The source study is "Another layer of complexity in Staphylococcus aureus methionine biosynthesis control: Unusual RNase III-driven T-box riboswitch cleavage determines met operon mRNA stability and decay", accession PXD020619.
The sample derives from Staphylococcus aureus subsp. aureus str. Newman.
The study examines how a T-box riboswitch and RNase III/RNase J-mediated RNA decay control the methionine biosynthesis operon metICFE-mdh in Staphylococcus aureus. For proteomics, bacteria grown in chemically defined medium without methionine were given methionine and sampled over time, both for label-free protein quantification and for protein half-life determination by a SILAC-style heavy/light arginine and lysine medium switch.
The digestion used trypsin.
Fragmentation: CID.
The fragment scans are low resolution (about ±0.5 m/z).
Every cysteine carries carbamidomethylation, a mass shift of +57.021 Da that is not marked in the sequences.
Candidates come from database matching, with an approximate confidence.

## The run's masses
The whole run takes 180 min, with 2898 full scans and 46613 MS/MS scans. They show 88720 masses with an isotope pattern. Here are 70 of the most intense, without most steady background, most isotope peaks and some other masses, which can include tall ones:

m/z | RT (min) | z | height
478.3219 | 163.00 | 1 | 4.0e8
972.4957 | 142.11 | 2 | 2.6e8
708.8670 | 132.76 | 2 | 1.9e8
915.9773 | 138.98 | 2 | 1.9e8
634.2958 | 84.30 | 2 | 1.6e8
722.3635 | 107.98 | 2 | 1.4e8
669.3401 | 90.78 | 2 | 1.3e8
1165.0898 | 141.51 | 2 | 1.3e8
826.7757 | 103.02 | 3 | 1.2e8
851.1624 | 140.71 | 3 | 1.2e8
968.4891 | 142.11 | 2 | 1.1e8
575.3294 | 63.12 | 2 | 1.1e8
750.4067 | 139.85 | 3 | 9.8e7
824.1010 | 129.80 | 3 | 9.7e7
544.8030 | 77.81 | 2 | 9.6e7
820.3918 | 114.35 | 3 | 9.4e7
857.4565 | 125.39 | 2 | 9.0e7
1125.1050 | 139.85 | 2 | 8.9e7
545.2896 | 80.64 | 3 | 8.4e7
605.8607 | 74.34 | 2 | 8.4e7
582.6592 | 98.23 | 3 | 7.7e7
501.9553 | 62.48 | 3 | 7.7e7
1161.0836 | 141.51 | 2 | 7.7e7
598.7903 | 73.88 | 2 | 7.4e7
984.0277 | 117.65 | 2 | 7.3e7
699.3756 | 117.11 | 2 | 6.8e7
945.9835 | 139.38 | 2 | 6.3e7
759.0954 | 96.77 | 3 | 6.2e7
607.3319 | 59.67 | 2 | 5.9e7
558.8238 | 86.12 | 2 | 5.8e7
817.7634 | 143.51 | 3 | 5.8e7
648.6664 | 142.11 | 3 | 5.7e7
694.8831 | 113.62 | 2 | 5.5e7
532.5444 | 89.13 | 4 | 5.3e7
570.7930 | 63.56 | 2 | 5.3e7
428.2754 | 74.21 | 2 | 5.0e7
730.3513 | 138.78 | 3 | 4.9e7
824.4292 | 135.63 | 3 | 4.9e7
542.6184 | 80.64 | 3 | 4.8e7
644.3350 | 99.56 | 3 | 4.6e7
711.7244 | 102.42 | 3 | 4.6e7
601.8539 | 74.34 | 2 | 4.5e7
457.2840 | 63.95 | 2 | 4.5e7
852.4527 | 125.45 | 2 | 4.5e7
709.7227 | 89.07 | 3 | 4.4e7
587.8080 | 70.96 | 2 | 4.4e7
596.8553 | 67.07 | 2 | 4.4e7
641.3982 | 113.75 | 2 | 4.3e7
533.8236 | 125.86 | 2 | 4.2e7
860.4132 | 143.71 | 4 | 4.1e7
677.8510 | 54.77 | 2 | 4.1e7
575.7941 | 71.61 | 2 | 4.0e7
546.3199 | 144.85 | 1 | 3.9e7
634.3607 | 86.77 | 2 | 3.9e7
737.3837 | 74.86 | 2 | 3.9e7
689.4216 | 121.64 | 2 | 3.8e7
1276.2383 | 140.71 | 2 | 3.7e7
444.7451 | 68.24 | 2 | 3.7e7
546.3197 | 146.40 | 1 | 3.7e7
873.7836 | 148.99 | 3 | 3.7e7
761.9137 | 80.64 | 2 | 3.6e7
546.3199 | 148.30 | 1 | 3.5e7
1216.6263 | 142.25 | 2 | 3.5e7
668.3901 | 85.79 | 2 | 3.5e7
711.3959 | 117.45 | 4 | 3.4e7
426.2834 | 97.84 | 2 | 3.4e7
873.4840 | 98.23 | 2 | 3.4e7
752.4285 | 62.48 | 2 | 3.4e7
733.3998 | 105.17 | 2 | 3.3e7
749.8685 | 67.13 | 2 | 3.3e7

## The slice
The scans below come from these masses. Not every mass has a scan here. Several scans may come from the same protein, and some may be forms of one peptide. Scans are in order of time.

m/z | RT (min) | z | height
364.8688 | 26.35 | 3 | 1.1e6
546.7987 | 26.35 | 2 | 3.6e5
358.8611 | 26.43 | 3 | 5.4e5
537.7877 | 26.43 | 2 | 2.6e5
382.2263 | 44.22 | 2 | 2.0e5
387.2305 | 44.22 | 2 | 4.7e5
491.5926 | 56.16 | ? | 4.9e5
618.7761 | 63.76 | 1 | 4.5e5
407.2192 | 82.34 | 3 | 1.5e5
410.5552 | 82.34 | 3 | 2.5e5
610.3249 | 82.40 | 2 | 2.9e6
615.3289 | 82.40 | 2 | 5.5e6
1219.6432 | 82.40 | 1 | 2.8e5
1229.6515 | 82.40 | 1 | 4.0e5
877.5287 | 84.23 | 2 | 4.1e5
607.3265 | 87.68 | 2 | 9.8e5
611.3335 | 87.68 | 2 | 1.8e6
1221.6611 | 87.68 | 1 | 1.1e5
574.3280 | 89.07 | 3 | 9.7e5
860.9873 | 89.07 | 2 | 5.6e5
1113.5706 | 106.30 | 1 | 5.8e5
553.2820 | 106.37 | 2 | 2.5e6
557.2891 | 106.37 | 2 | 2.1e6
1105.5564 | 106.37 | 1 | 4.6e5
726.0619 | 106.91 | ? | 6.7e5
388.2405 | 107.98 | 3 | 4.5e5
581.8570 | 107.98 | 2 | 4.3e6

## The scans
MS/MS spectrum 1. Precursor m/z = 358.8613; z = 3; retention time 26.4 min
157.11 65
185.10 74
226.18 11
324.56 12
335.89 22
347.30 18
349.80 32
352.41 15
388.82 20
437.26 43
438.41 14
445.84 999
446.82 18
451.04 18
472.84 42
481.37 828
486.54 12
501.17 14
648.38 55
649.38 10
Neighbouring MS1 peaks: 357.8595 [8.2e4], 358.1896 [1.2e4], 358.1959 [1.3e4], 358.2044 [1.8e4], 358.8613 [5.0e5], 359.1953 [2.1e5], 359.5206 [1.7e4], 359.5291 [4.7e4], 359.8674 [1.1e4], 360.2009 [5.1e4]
ID: LANKPNFDR
Reliability: confident, 99%
Protein: 2,3-bisphosphoglycerate-independent phosphoglycerate mutase (gpmI, P64269)
Matched peaks: y7++ 445.84, y8++ 481.37, b2 185.10, y5 648.38, y3 437.26, y3 M+1 438.41, y5 M+1 649.38

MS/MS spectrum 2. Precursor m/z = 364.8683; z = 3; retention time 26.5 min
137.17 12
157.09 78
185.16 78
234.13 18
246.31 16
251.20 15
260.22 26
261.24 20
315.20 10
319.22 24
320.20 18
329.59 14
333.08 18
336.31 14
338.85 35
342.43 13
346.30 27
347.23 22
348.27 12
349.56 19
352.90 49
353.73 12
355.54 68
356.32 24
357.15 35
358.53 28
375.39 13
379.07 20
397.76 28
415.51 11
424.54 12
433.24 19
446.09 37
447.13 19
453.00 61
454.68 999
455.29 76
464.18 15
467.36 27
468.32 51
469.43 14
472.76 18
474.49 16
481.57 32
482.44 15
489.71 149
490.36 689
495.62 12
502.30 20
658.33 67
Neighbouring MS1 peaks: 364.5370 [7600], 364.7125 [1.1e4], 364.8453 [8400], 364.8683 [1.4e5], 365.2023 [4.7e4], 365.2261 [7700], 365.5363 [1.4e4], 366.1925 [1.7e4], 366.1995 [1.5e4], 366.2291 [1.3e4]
ID: LANK[Label:13C(6)15N(2)]PNFDR[Label:13C(6)15N(4)]
Reliability: confident, 98%
Protein: 2,3-bisphosphoglycerate-independent phosphoglycerate mutase (gpmI, P64269)
Matched peaks: y7++ or b8++ 454.68, y8++ 490.36, a2 157.09, y5 658.33

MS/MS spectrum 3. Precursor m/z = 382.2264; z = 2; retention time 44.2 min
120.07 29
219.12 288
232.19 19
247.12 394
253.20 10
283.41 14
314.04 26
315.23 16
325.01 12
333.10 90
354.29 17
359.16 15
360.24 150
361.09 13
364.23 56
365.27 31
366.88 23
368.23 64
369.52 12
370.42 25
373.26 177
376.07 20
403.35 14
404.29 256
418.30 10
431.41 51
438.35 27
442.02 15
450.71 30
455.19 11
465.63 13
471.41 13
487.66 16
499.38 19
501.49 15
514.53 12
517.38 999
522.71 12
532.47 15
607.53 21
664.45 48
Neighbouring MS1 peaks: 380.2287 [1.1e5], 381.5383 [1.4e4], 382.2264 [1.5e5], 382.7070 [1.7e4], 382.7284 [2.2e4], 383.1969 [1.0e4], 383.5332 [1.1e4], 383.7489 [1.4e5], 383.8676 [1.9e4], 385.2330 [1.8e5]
ID: VFLATGR
Reliability: confident, 99%
Protein: Haloacid dehalogenase-like hydrolase (NWMN_2054, A0A0H3K9Q4)
Matched peaks: y5 517.38, b2 247.12, a2 219.12, y4 404.29, precursor-H2O++ 373.26, b3 360.24, y3 333.10, b4 431.41, y6 664.45, imm F 120.07, b3 M+1 361.09

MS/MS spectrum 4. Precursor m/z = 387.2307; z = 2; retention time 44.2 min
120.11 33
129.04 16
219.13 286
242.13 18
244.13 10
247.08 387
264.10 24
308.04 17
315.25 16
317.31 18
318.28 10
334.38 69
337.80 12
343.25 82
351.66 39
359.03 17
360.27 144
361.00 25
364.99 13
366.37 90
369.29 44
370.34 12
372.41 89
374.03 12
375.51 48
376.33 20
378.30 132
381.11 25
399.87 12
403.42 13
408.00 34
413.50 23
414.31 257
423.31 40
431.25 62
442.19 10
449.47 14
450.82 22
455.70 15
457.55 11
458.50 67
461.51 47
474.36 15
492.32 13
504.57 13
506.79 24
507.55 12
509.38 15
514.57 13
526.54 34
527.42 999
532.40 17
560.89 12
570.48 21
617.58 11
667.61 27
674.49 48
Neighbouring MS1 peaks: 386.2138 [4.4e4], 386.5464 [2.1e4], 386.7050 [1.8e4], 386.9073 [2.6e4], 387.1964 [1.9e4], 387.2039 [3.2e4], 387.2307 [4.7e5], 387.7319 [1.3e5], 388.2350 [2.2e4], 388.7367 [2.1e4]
Against scan 3, the neutral mass is about 10.01 Da heavier. The peaks in common include scan 3's b2, b3 and b4. Moved by the same mass: that scan's y3 to 343.25, y4 to 414.31, y5 to 527.42, y6 to 674.49.
ID: VFLATGR[Label:13C(6)15N(4)]
Reliability: confident, 99%
Protein: Haloacid dehalogenase-like hydrolase (NWMN_2054, A0A0H3K9Q4)
Matched peaks: y5 527.42, b2 247.08, a2 219.13, y4 414.31, b3 360.27, precursor-H2O++ 378.30, y3 343.25, b4 431.25, y6 674.49, imm F 120.11

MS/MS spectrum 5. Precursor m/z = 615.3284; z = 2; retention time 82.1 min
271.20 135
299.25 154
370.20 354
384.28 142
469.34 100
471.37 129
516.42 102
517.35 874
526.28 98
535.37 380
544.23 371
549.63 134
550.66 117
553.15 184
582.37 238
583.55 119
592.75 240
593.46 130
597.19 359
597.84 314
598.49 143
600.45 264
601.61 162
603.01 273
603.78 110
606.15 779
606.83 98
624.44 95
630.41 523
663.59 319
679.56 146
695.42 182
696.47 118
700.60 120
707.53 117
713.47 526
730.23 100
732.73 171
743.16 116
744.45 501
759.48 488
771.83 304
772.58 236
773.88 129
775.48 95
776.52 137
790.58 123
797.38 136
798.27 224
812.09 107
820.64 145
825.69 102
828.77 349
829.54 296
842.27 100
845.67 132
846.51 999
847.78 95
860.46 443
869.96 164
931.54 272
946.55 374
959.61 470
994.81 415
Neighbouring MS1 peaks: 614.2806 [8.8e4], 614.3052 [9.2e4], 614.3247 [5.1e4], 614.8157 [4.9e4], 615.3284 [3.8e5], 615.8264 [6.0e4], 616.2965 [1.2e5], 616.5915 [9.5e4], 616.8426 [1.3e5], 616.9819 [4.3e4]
ID: AAQLSEIFANR[Label:13C(6)15N(4)]
Reliability: confident, 99%
Protein: 2,3-bisphosphoglycerate-independent phosphoglycerate mutase (gpmI, P64269)
Matched peaks: y7 846.51, y4 517.35, precursor-H2O++ 606.15, b7 713.47, y5 630.41, y6 759.48, y8 959.61, b8 860.46, y3 370.20, b9 931.54, b6 600.45, b6-H2O 582.37, b7-H2O 695.42, y2 299.25, b4 384.28, b3 271.20, b5 471.37, b6-H2O M+1 583.55

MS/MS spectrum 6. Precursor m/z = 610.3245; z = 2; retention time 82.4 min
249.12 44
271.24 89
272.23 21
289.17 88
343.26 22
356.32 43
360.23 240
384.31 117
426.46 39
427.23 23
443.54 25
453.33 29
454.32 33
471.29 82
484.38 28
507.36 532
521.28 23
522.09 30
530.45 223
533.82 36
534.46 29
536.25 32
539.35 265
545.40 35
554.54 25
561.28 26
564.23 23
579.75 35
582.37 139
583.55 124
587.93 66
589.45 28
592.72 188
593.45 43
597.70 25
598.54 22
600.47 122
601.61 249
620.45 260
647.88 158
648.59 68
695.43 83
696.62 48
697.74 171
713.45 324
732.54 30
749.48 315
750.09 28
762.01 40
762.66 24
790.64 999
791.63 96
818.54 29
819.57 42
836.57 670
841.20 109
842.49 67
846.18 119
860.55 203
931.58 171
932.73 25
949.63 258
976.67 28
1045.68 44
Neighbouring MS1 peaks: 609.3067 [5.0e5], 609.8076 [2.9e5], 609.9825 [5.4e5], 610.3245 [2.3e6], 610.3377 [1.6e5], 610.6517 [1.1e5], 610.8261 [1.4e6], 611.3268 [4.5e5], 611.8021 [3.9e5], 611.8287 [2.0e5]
Against scan 5, the neutral mass is about 10.01 Da lighter. Recurring here: scan 5's b3, b4, b5, b6, b7, b8 and b9. Moved by the same mass: that scan's y2 to 289.17, y3 to 360.23, y4 to 507.36, y5 to 620.45, y6 to 749.48.
ID: AAQLSEIFANR
Reliability: confident, 99%
Protein: 2,3-bisphosphoglycerate-independent phosphoglycerate mutase (gpmI, P64269)
Matched peaks: y7 836.57, y4 507.36, b7 713.45, y6 749.48, y9++ 539.35, y5 620.45, y8 949.63, precursor-H2O++ 601.61, y3 360.23, y9-H2O++ 530.45, b8 860.55, b9 931.58, b6-H2O 582.37, b6 600.47, b4 384.31, b3 271.24, y2 289.17, b7-H2O 695.43, b5 471.29, b8-H2O 842.49, b7-H2O M+1 696.62, b10 1045.68, a4 356.32, y7-NH3 819.57, b5-NH3 454.32, y6-NH3 732.54, y7-H2O 818.54, b5-H2O 453.33, b9 M+1 932.73, y3-NH3 343.26

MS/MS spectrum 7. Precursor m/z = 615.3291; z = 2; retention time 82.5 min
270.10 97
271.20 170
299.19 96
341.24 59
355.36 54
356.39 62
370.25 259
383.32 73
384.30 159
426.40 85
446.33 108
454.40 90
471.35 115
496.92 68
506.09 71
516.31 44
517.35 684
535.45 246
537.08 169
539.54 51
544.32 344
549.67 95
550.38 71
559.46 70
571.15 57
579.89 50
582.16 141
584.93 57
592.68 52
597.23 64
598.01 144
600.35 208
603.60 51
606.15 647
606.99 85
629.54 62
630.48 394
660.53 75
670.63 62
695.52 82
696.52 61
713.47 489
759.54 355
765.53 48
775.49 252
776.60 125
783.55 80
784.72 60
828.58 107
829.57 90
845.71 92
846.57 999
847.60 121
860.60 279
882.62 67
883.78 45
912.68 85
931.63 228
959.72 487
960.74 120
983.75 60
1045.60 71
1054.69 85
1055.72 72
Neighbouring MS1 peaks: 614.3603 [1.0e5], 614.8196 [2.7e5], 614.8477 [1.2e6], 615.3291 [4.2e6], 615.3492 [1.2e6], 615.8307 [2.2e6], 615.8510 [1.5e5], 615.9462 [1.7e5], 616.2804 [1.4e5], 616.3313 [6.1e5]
The same precursor as scan 5 and at about the same time. Shared peaks include scan 5's b9, y2, y3, y4, y5, y6, y7 and y8.
ID: AAQLSEIFANR[Label:13C(6)15N(4)]
Reliability: confident, 99%
Protein: 2,3-bisphosphoglycerate-independent phosphoglycerate mutase (gpmI, P64269)
Matched peaks: y7 846.57, y4 517.35, precursor-H2O++ 606.15, b7 713.47, y8 959.72, y5 630.48, y6 759.54, y9++ 544.32, b8 860.60, y3 370.25, b9 931.63, b6 600.35, b3 271.20, b4 384.30, y7 M+1 847.60, y8 M+1 960.74, b5 471.35, y2 299.19, b5-NH3 454.40, b7-H2O 695.52, b10 1045.60, a4 356.39, y10++ 579.89

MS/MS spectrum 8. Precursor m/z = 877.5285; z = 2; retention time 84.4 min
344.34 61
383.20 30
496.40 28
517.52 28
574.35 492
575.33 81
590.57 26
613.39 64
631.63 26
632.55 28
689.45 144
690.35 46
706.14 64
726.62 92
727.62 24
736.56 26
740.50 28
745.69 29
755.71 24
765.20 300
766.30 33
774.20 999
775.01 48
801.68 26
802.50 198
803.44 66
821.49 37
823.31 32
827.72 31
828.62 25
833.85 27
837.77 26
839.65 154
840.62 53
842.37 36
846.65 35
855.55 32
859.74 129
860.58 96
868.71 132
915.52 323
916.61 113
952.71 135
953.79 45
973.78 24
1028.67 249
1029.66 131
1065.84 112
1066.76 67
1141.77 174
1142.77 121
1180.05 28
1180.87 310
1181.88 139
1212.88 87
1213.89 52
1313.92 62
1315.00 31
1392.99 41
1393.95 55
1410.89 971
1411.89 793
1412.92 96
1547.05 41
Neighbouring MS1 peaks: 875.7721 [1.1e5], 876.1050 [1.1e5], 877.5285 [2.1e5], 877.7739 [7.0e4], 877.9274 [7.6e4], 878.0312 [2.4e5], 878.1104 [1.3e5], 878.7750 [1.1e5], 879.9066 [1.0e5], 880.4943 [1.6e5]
ID: AK[Label:13C(6)15N(2)]K[Label:13C(6)15N(2)]PTALIILDGFANR[Label:13C(6)15N(4)]
Reliability: confident, 99%
Protein: 2,3-bisphosphoglycerate-independent phosphoglycerate mutase (gpmI, P64269)
Matched peaks: y14++ 774.20, y13 1410.89, y13 M+1 1411.89, y5 574.35, y8 915.52, b11 1180.87, y14-H2O++ 765.20, y9 1028.67, y7 802.50, y10 1141.77, b8 839.65, y6 689.45, b11 M+1 1181.88, b9 952.71, precursor-H2O++ 868.71, y9 M+1 1029.66, y10 M+1 1142.77, y8 M+1 916.61, b10 1065.84, b7 726.62, y11 1212.88, y5 M+1 575.33, b10 M+1 1066.76, y7 M+1 803.44, y13++ 706.14, b6 613.39, y12 1313.92, b3 344.34, y13-NH3 1393.95, b8 M+1 840.62, y11 M+1 1213.89, y6 M+1 690.35, b9 M+1 953.79, y13-H2O 1392.99, y14 1547.05, y12 M+1 1315.00, b7 M+1 727.62

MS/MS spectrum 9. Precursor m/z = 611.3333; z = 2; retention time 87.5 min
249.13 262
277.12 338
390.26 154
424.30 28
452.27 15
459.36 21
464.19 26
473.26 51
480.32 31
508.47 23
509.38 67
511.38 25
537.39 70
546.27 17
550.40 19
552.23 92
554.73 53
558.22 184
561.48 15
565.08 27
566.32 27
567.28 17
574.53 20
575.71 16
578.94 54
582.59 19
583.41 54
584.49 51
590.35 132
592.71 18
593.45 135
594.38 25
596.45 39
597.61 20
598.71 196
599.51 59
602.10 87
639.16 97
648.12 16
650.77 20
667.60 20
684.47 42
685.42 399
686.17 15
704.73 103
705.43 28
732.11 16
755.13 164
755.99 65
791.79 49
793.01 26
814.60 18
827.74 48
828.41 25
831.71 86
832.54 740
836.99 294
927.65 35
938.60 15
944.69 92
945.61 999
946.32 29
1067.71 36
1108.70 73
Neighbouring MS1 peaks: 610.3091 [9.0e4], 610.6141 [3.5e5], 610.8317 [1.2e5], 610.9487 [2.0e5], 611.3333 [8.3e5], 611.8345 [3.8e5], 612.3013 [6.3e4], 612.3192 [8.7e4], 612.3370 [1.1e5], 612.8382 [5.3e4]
ID: IYLFSSNLEK[Label:13C(6)15N(2)]
Reliability: confident, 99%
Protein: Haloacid dehalogenase-like hydrolase (NWMN_2054, A0A0H3K9Q4)
Matched peaks: y8 945.61, y7 832.54, y6 685.42, b2 277.12, a2 249.13, b3 390.26, y9 1108.70, b4 537.39, a4 509.38, a5 596.45, b9 1067.71, y8-H2O 927.65, y4 511.38, b8 938.60

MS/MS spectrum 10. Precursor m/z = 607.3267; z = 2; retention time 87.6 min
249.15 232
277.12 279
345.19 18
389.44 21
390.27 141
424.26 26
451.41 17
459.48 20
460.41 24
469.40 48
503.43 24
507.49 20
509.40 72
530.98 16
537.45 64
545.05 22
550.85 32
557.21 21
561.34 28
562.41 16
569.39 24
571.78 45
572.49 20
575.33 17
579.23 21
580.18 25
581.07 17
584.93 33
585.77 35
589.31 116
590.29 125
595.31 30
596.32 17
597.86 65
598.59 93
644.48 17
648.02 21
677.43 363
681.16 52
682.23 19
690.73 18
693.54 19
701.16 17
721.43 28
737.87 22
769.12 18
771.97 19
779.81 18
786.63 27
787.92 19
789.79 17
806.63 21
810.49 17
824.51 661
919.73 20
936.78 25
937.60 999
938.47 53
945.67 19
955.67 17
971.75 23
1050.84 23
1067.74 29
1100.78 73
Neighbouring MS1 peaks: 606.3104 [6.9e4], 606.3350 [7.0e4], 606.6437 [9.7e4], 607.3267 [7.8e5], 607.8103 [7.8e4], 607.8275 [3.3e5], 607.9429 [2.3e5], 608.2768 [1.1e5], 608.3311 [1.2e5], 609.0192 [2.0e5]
Relative to scan 9, the neutral mass is about 8.01 Da lighter. The peaks in common include that scan's b2, b3, b4 and b9. Shifted by that mass: that scan's y4 to 503.43, y6 to 677.43, y7 to 824.51, y8 to 937.60, y9 to 1100.78.
ID: IYLFSSNLEK
Reliability: confident, 99%
Protein: Haloacid dehalogenase-like hydrolase (NWMN_2054, A0A0H3K9Q4)
Matched peaks: y8 937.60, y7 824.51, y6 677.43, b2 277.12, a2 249.15, b3 390.27, y5 590.29, precursor-H2O++ 598.59, y9 1100.78, a4 509.40, b4 537.45, y8++ 469.40, y9++ 550.85, b9 1067.74, y4 503.43, y7-H2O 806.63, y3 389.44

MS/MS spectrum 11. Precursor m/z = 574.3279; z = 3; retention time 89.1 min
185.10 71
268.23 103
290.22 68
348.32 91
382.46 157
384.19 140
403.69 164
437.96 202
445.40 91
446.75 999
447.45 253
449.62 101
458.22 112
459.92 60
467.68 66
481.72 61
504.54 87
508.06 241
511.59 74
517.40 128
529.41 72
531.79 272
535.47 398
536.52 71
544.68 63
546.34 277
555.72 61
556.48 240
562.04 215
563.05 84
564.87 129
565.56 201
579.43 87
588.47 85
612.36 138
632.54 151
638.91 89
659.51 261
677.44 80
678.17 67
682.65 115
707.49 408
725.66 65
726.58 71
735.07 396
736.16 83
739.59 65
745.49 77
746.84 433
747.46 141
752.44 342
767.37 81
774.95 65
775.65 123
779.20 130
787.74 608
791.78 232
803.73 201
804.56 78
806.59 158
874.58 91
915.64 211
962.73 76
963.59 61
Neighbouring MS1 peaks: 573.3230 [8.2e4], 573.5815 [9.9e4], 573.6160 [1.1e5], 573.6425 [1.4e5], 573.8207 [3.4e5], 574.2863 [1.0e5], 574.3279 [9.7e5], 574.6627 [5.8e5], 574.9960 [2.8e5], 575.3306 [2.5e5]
ID: HGLSLAQVQQITNLAK
Reliability: confident, 99%
Protein: Haloacid dehalogenase-like hydrolase (NWMN_2054, A0A0H3K9Q4)
Matched peaks: y7 787.74, b7 or y13++ 707.49, b14++ 752.44, y5 546.34, b10++ 531.79, y6 659.51, y9++ 508.06, y8 915.64, b8++ 403.69, b8 806.59, b15-H2O++ 779.20, y8++ 458.22, y4 445.40, b12++ 638.91, b6 579.43, b11++ 588.47, y5-NH3 529.41

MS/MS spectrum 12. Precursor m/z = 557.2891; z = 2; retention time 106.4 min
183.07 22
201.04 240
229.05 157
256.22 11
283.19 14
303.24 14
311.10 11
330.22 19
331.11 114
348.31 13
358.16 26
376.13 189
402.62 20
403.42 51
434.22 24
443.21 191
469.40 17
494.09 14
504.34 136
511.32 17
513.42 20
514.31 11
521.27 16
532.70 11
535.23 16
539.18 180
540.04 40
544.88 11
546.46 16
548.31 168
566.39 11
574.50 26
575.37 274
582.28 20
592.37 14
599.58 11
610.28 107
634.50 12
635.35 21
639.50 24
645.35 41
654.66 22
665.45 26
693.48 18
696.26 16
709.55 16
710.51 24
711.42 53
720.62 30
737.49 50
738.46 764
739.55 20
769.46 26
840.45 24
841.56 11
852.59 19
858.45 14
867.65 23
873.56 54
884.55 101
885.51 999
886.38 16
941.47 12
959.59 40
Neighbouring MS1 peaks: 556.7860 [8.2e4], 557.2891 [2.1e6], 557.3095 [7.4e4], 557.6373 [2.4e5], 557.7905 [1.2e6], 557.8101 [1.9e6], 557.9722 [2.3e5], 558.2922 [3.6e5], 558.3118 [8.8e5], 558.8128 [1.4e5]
ID: DLFYATFTK[Label:13C(6)15N(2)]
Reliability: confident, 99%
Protein: 2,3-bisphosphoglycerate-independent phosphoglycerate mutase (gpmI, P64269)
Matched peaks: y7 885.51, y6 738.46, y5 575.37, a2 201.04, y7++ 443.21, b3 376.13, b4 539.18, precursor-H2O++ 548.31, b2 229.05, y4 504.34, b5 610.28, b6 711.42, y3 403.42, b8 959.59, b4 M+1 540.04, b3-H2O 358.16, b7-H2O 840.45, y7-H2O 867.65, y6 M+1 739.55, y7 M+1 886.38, b7-H2O M+1 841.56

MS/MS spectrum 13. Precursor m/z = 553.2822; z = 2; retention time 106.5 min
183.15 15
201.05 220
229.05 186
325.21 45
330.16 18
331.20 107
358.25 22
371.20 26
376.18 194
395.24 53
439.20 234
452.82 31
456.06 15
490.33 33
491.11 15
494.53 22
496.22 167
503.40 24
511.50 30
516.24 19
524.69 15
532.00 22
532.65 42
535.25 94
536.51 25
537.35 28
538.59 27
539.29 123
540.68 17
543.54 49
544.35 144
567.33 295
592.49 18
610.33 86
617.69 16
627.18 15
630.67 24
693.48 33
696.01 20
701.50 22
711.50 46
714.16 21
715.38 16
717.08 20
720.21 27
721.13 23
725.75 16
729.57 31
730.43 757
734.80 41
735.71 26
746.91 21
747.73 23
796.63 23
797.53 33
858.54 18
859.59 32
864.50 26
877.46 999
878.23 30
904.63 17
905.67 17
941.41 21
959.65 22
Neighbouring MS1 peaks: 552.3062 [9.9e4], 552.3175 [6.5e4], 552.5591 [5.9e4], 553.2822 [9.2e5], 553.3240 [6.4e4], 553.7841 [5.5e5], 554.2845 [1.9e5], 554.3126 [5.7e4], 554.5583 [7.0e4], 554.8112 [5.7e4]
Against scan 12, the neutral mass is about 8.01 Da lighter. Recurring here: that scan's b2, b3, b4 and b5. Moved by the same mass: that scan's y3 to 395.24, y4 to 496.22, y5 to 567.33, y6 to 730.43, y7 to 877.46.
ID: DLFYATFTK
Reliability: confident, 99%
Protein: 2,3-bisphosphoglycerate-independent phosphoglycerate mutase (gpmI, P64269)
Matched peaks: y7 877.46, y6 730.43, y5 567.33, y7++ 439.20, a2 201.05, b3 376.18, b2 229.05, y4 496.22, precursor-H2O++ 544.35, b4 539.29, b5 610.33, y3 395.24, b3-H2O 358.25, b8-H2O 941.41

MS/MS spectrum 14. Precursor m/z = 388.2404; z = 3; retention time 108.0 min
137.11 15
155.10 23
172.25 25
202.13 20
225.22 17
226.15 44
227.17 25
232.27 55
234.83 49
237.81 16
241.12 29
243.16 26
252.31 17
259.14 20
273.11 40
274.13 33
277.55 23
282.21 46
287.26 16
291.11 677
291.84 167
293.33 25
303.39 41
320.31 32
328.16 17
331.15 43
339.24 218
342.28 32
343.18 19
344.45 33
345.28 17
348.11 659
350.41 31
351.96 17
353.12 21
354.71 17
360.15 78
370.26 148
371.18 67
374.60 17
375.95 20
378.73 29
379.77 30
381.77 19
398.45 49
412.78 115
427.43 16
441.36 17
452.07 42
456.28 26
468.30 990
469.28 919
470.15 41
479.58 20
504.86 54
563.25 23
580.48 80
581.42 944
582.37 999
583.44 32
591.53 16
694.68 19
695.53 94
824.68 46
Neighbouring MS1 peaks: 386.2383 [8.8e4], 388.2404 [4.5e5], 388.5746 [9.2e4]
ID: HLFALLELAK[Label:13C(6)15N(2)]
Reliability: confident, 99%
Protein: 2,3-bisphosphoglycerate-independent phosphoglycerate mutase (gpmI, P64269)
Matched peaks: b5 582.37, y4 468.30, y5 581.42, y5++ 291.11, y6++ or b6++ 348.11, y3 339.24, b5++ 291.84, a3 370.26, b7++ 412.78, b6 695.53, y2 226.15, b5 M+1 583.44, y1 155.10

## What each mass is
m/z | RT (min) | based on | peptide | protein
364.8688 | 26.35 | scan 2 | LANK[Label:13C(6)15N(2)]PNFDR[Label:13C(6)15N(4)] | gpmI
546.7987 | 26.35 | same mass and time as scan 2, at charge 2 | LANK[Label:13C(6)15N(2)]PNFDR[Label:13C(6)15N(4)] | gpmI
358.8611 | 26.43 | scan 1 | LANKPNFDR | gpmI
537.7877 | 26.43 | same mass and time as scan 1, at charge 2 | LANKPNFDR | gpmI
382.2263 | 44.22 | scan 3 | VFLATGR | Haloacid dehalogenase-like hydrolase (A0A0H3K9Q4)
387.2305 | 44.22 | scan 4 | VFLATGR[Label:13C(6)15N(4)] | Haloacid dehalogenase-like hydrolase (A0A0H3K9Q4)
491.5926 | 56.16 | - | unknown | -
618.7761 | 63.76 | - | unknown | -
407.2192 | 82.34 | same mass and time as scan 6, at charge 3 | AAQLSEIFANR | gpmI
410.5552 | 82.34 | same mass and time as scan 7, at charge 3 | AAQLSEIFANR[Label:13C(6)15N(4)] | gpmI
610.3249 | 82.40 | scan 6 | AAQLSEIFANR | gpmI
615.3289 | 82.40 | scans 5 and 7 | AAQLSEIFANR[Label:13C(6)15N(4)] | gpmI
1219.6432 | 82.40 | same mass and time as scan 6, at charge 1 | AAQLSEIFANR | gpmI
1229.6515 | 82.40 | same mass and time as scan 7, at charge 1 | AAQLSEIFANR[Label:13C(6)15N(4)] | gpmI
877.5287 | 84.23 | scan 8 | AK[Label:13C(6)15N(2)]K[Label:13C(6)15N(2)]PTALIILDGFANR[Label:13C(6)15N(4)] | gpmI
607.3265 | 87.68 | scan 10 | IYLFSSNLEK | Haloacid dehalogenase-like hydrolase (A0A0H3K9Q4)
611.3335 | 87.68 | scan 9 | IYLFSSNLEK[Label:13C(6)15N(2)] | Haloacid dehalogenase-like hydrolase (A0A0H3K9Q4)
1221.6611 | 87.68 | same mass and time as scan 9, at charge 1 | IYLFSSNLEK[Label:13C(6)15N(2)] | Haloacid dehalogenase-like hydrolase (A0A0H3K9Q4)
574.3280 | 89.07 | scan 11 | HGLSLAQVQQITNLAK | Haloacid dehalogenase-like hydrolase (A0A0H3K9Q4)
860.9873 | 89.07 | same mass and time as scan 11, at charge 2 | HGLSLAQVQQITNLAK | Haloacid dehalogenase-like hydrolase (A0A0H3K9Q4)
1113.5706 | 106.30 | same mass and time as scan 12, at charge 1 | DLFYATFTK[Label:13C(6)15N(2)] | gpmI
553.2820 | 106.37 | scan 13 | DLFYATFTK | gpmI
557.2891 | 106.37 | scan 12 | DLFYATFTK[Label:13C(6)15N(2)] | gpmI
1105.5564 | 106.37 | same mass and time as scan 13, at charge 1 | DLFYATFTK | gpmI
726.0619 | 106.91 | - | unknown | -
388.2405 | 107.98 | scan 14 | HLFALLELAK[Label:13C(6)15N(2)] | gpmI
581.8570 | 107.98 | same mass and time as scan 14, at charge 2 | HLFALLELAK[Label:13C(6)15N(2)] | gpmI

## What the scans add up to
- Scans 1, 2, 5, 6, 7, 8, 12, 13 and 14: 5 peptides of 2,3-bisphosphoglycerate-independent phosphoglycerate mutase (gpmI, P64269). These scans cover residues 2-17, 27-35, 128-137, 261-271 and 283-291 of its 505 residues.
- Scans 3, 4, 9, 10 and 11: 3 peptides of Haloacid dehalogenase-like hydrolase (NWMN_2054, A0A0H3K9Q4). These scans cover residues 40-46, 82-97 and 165-174 of its 285 residues.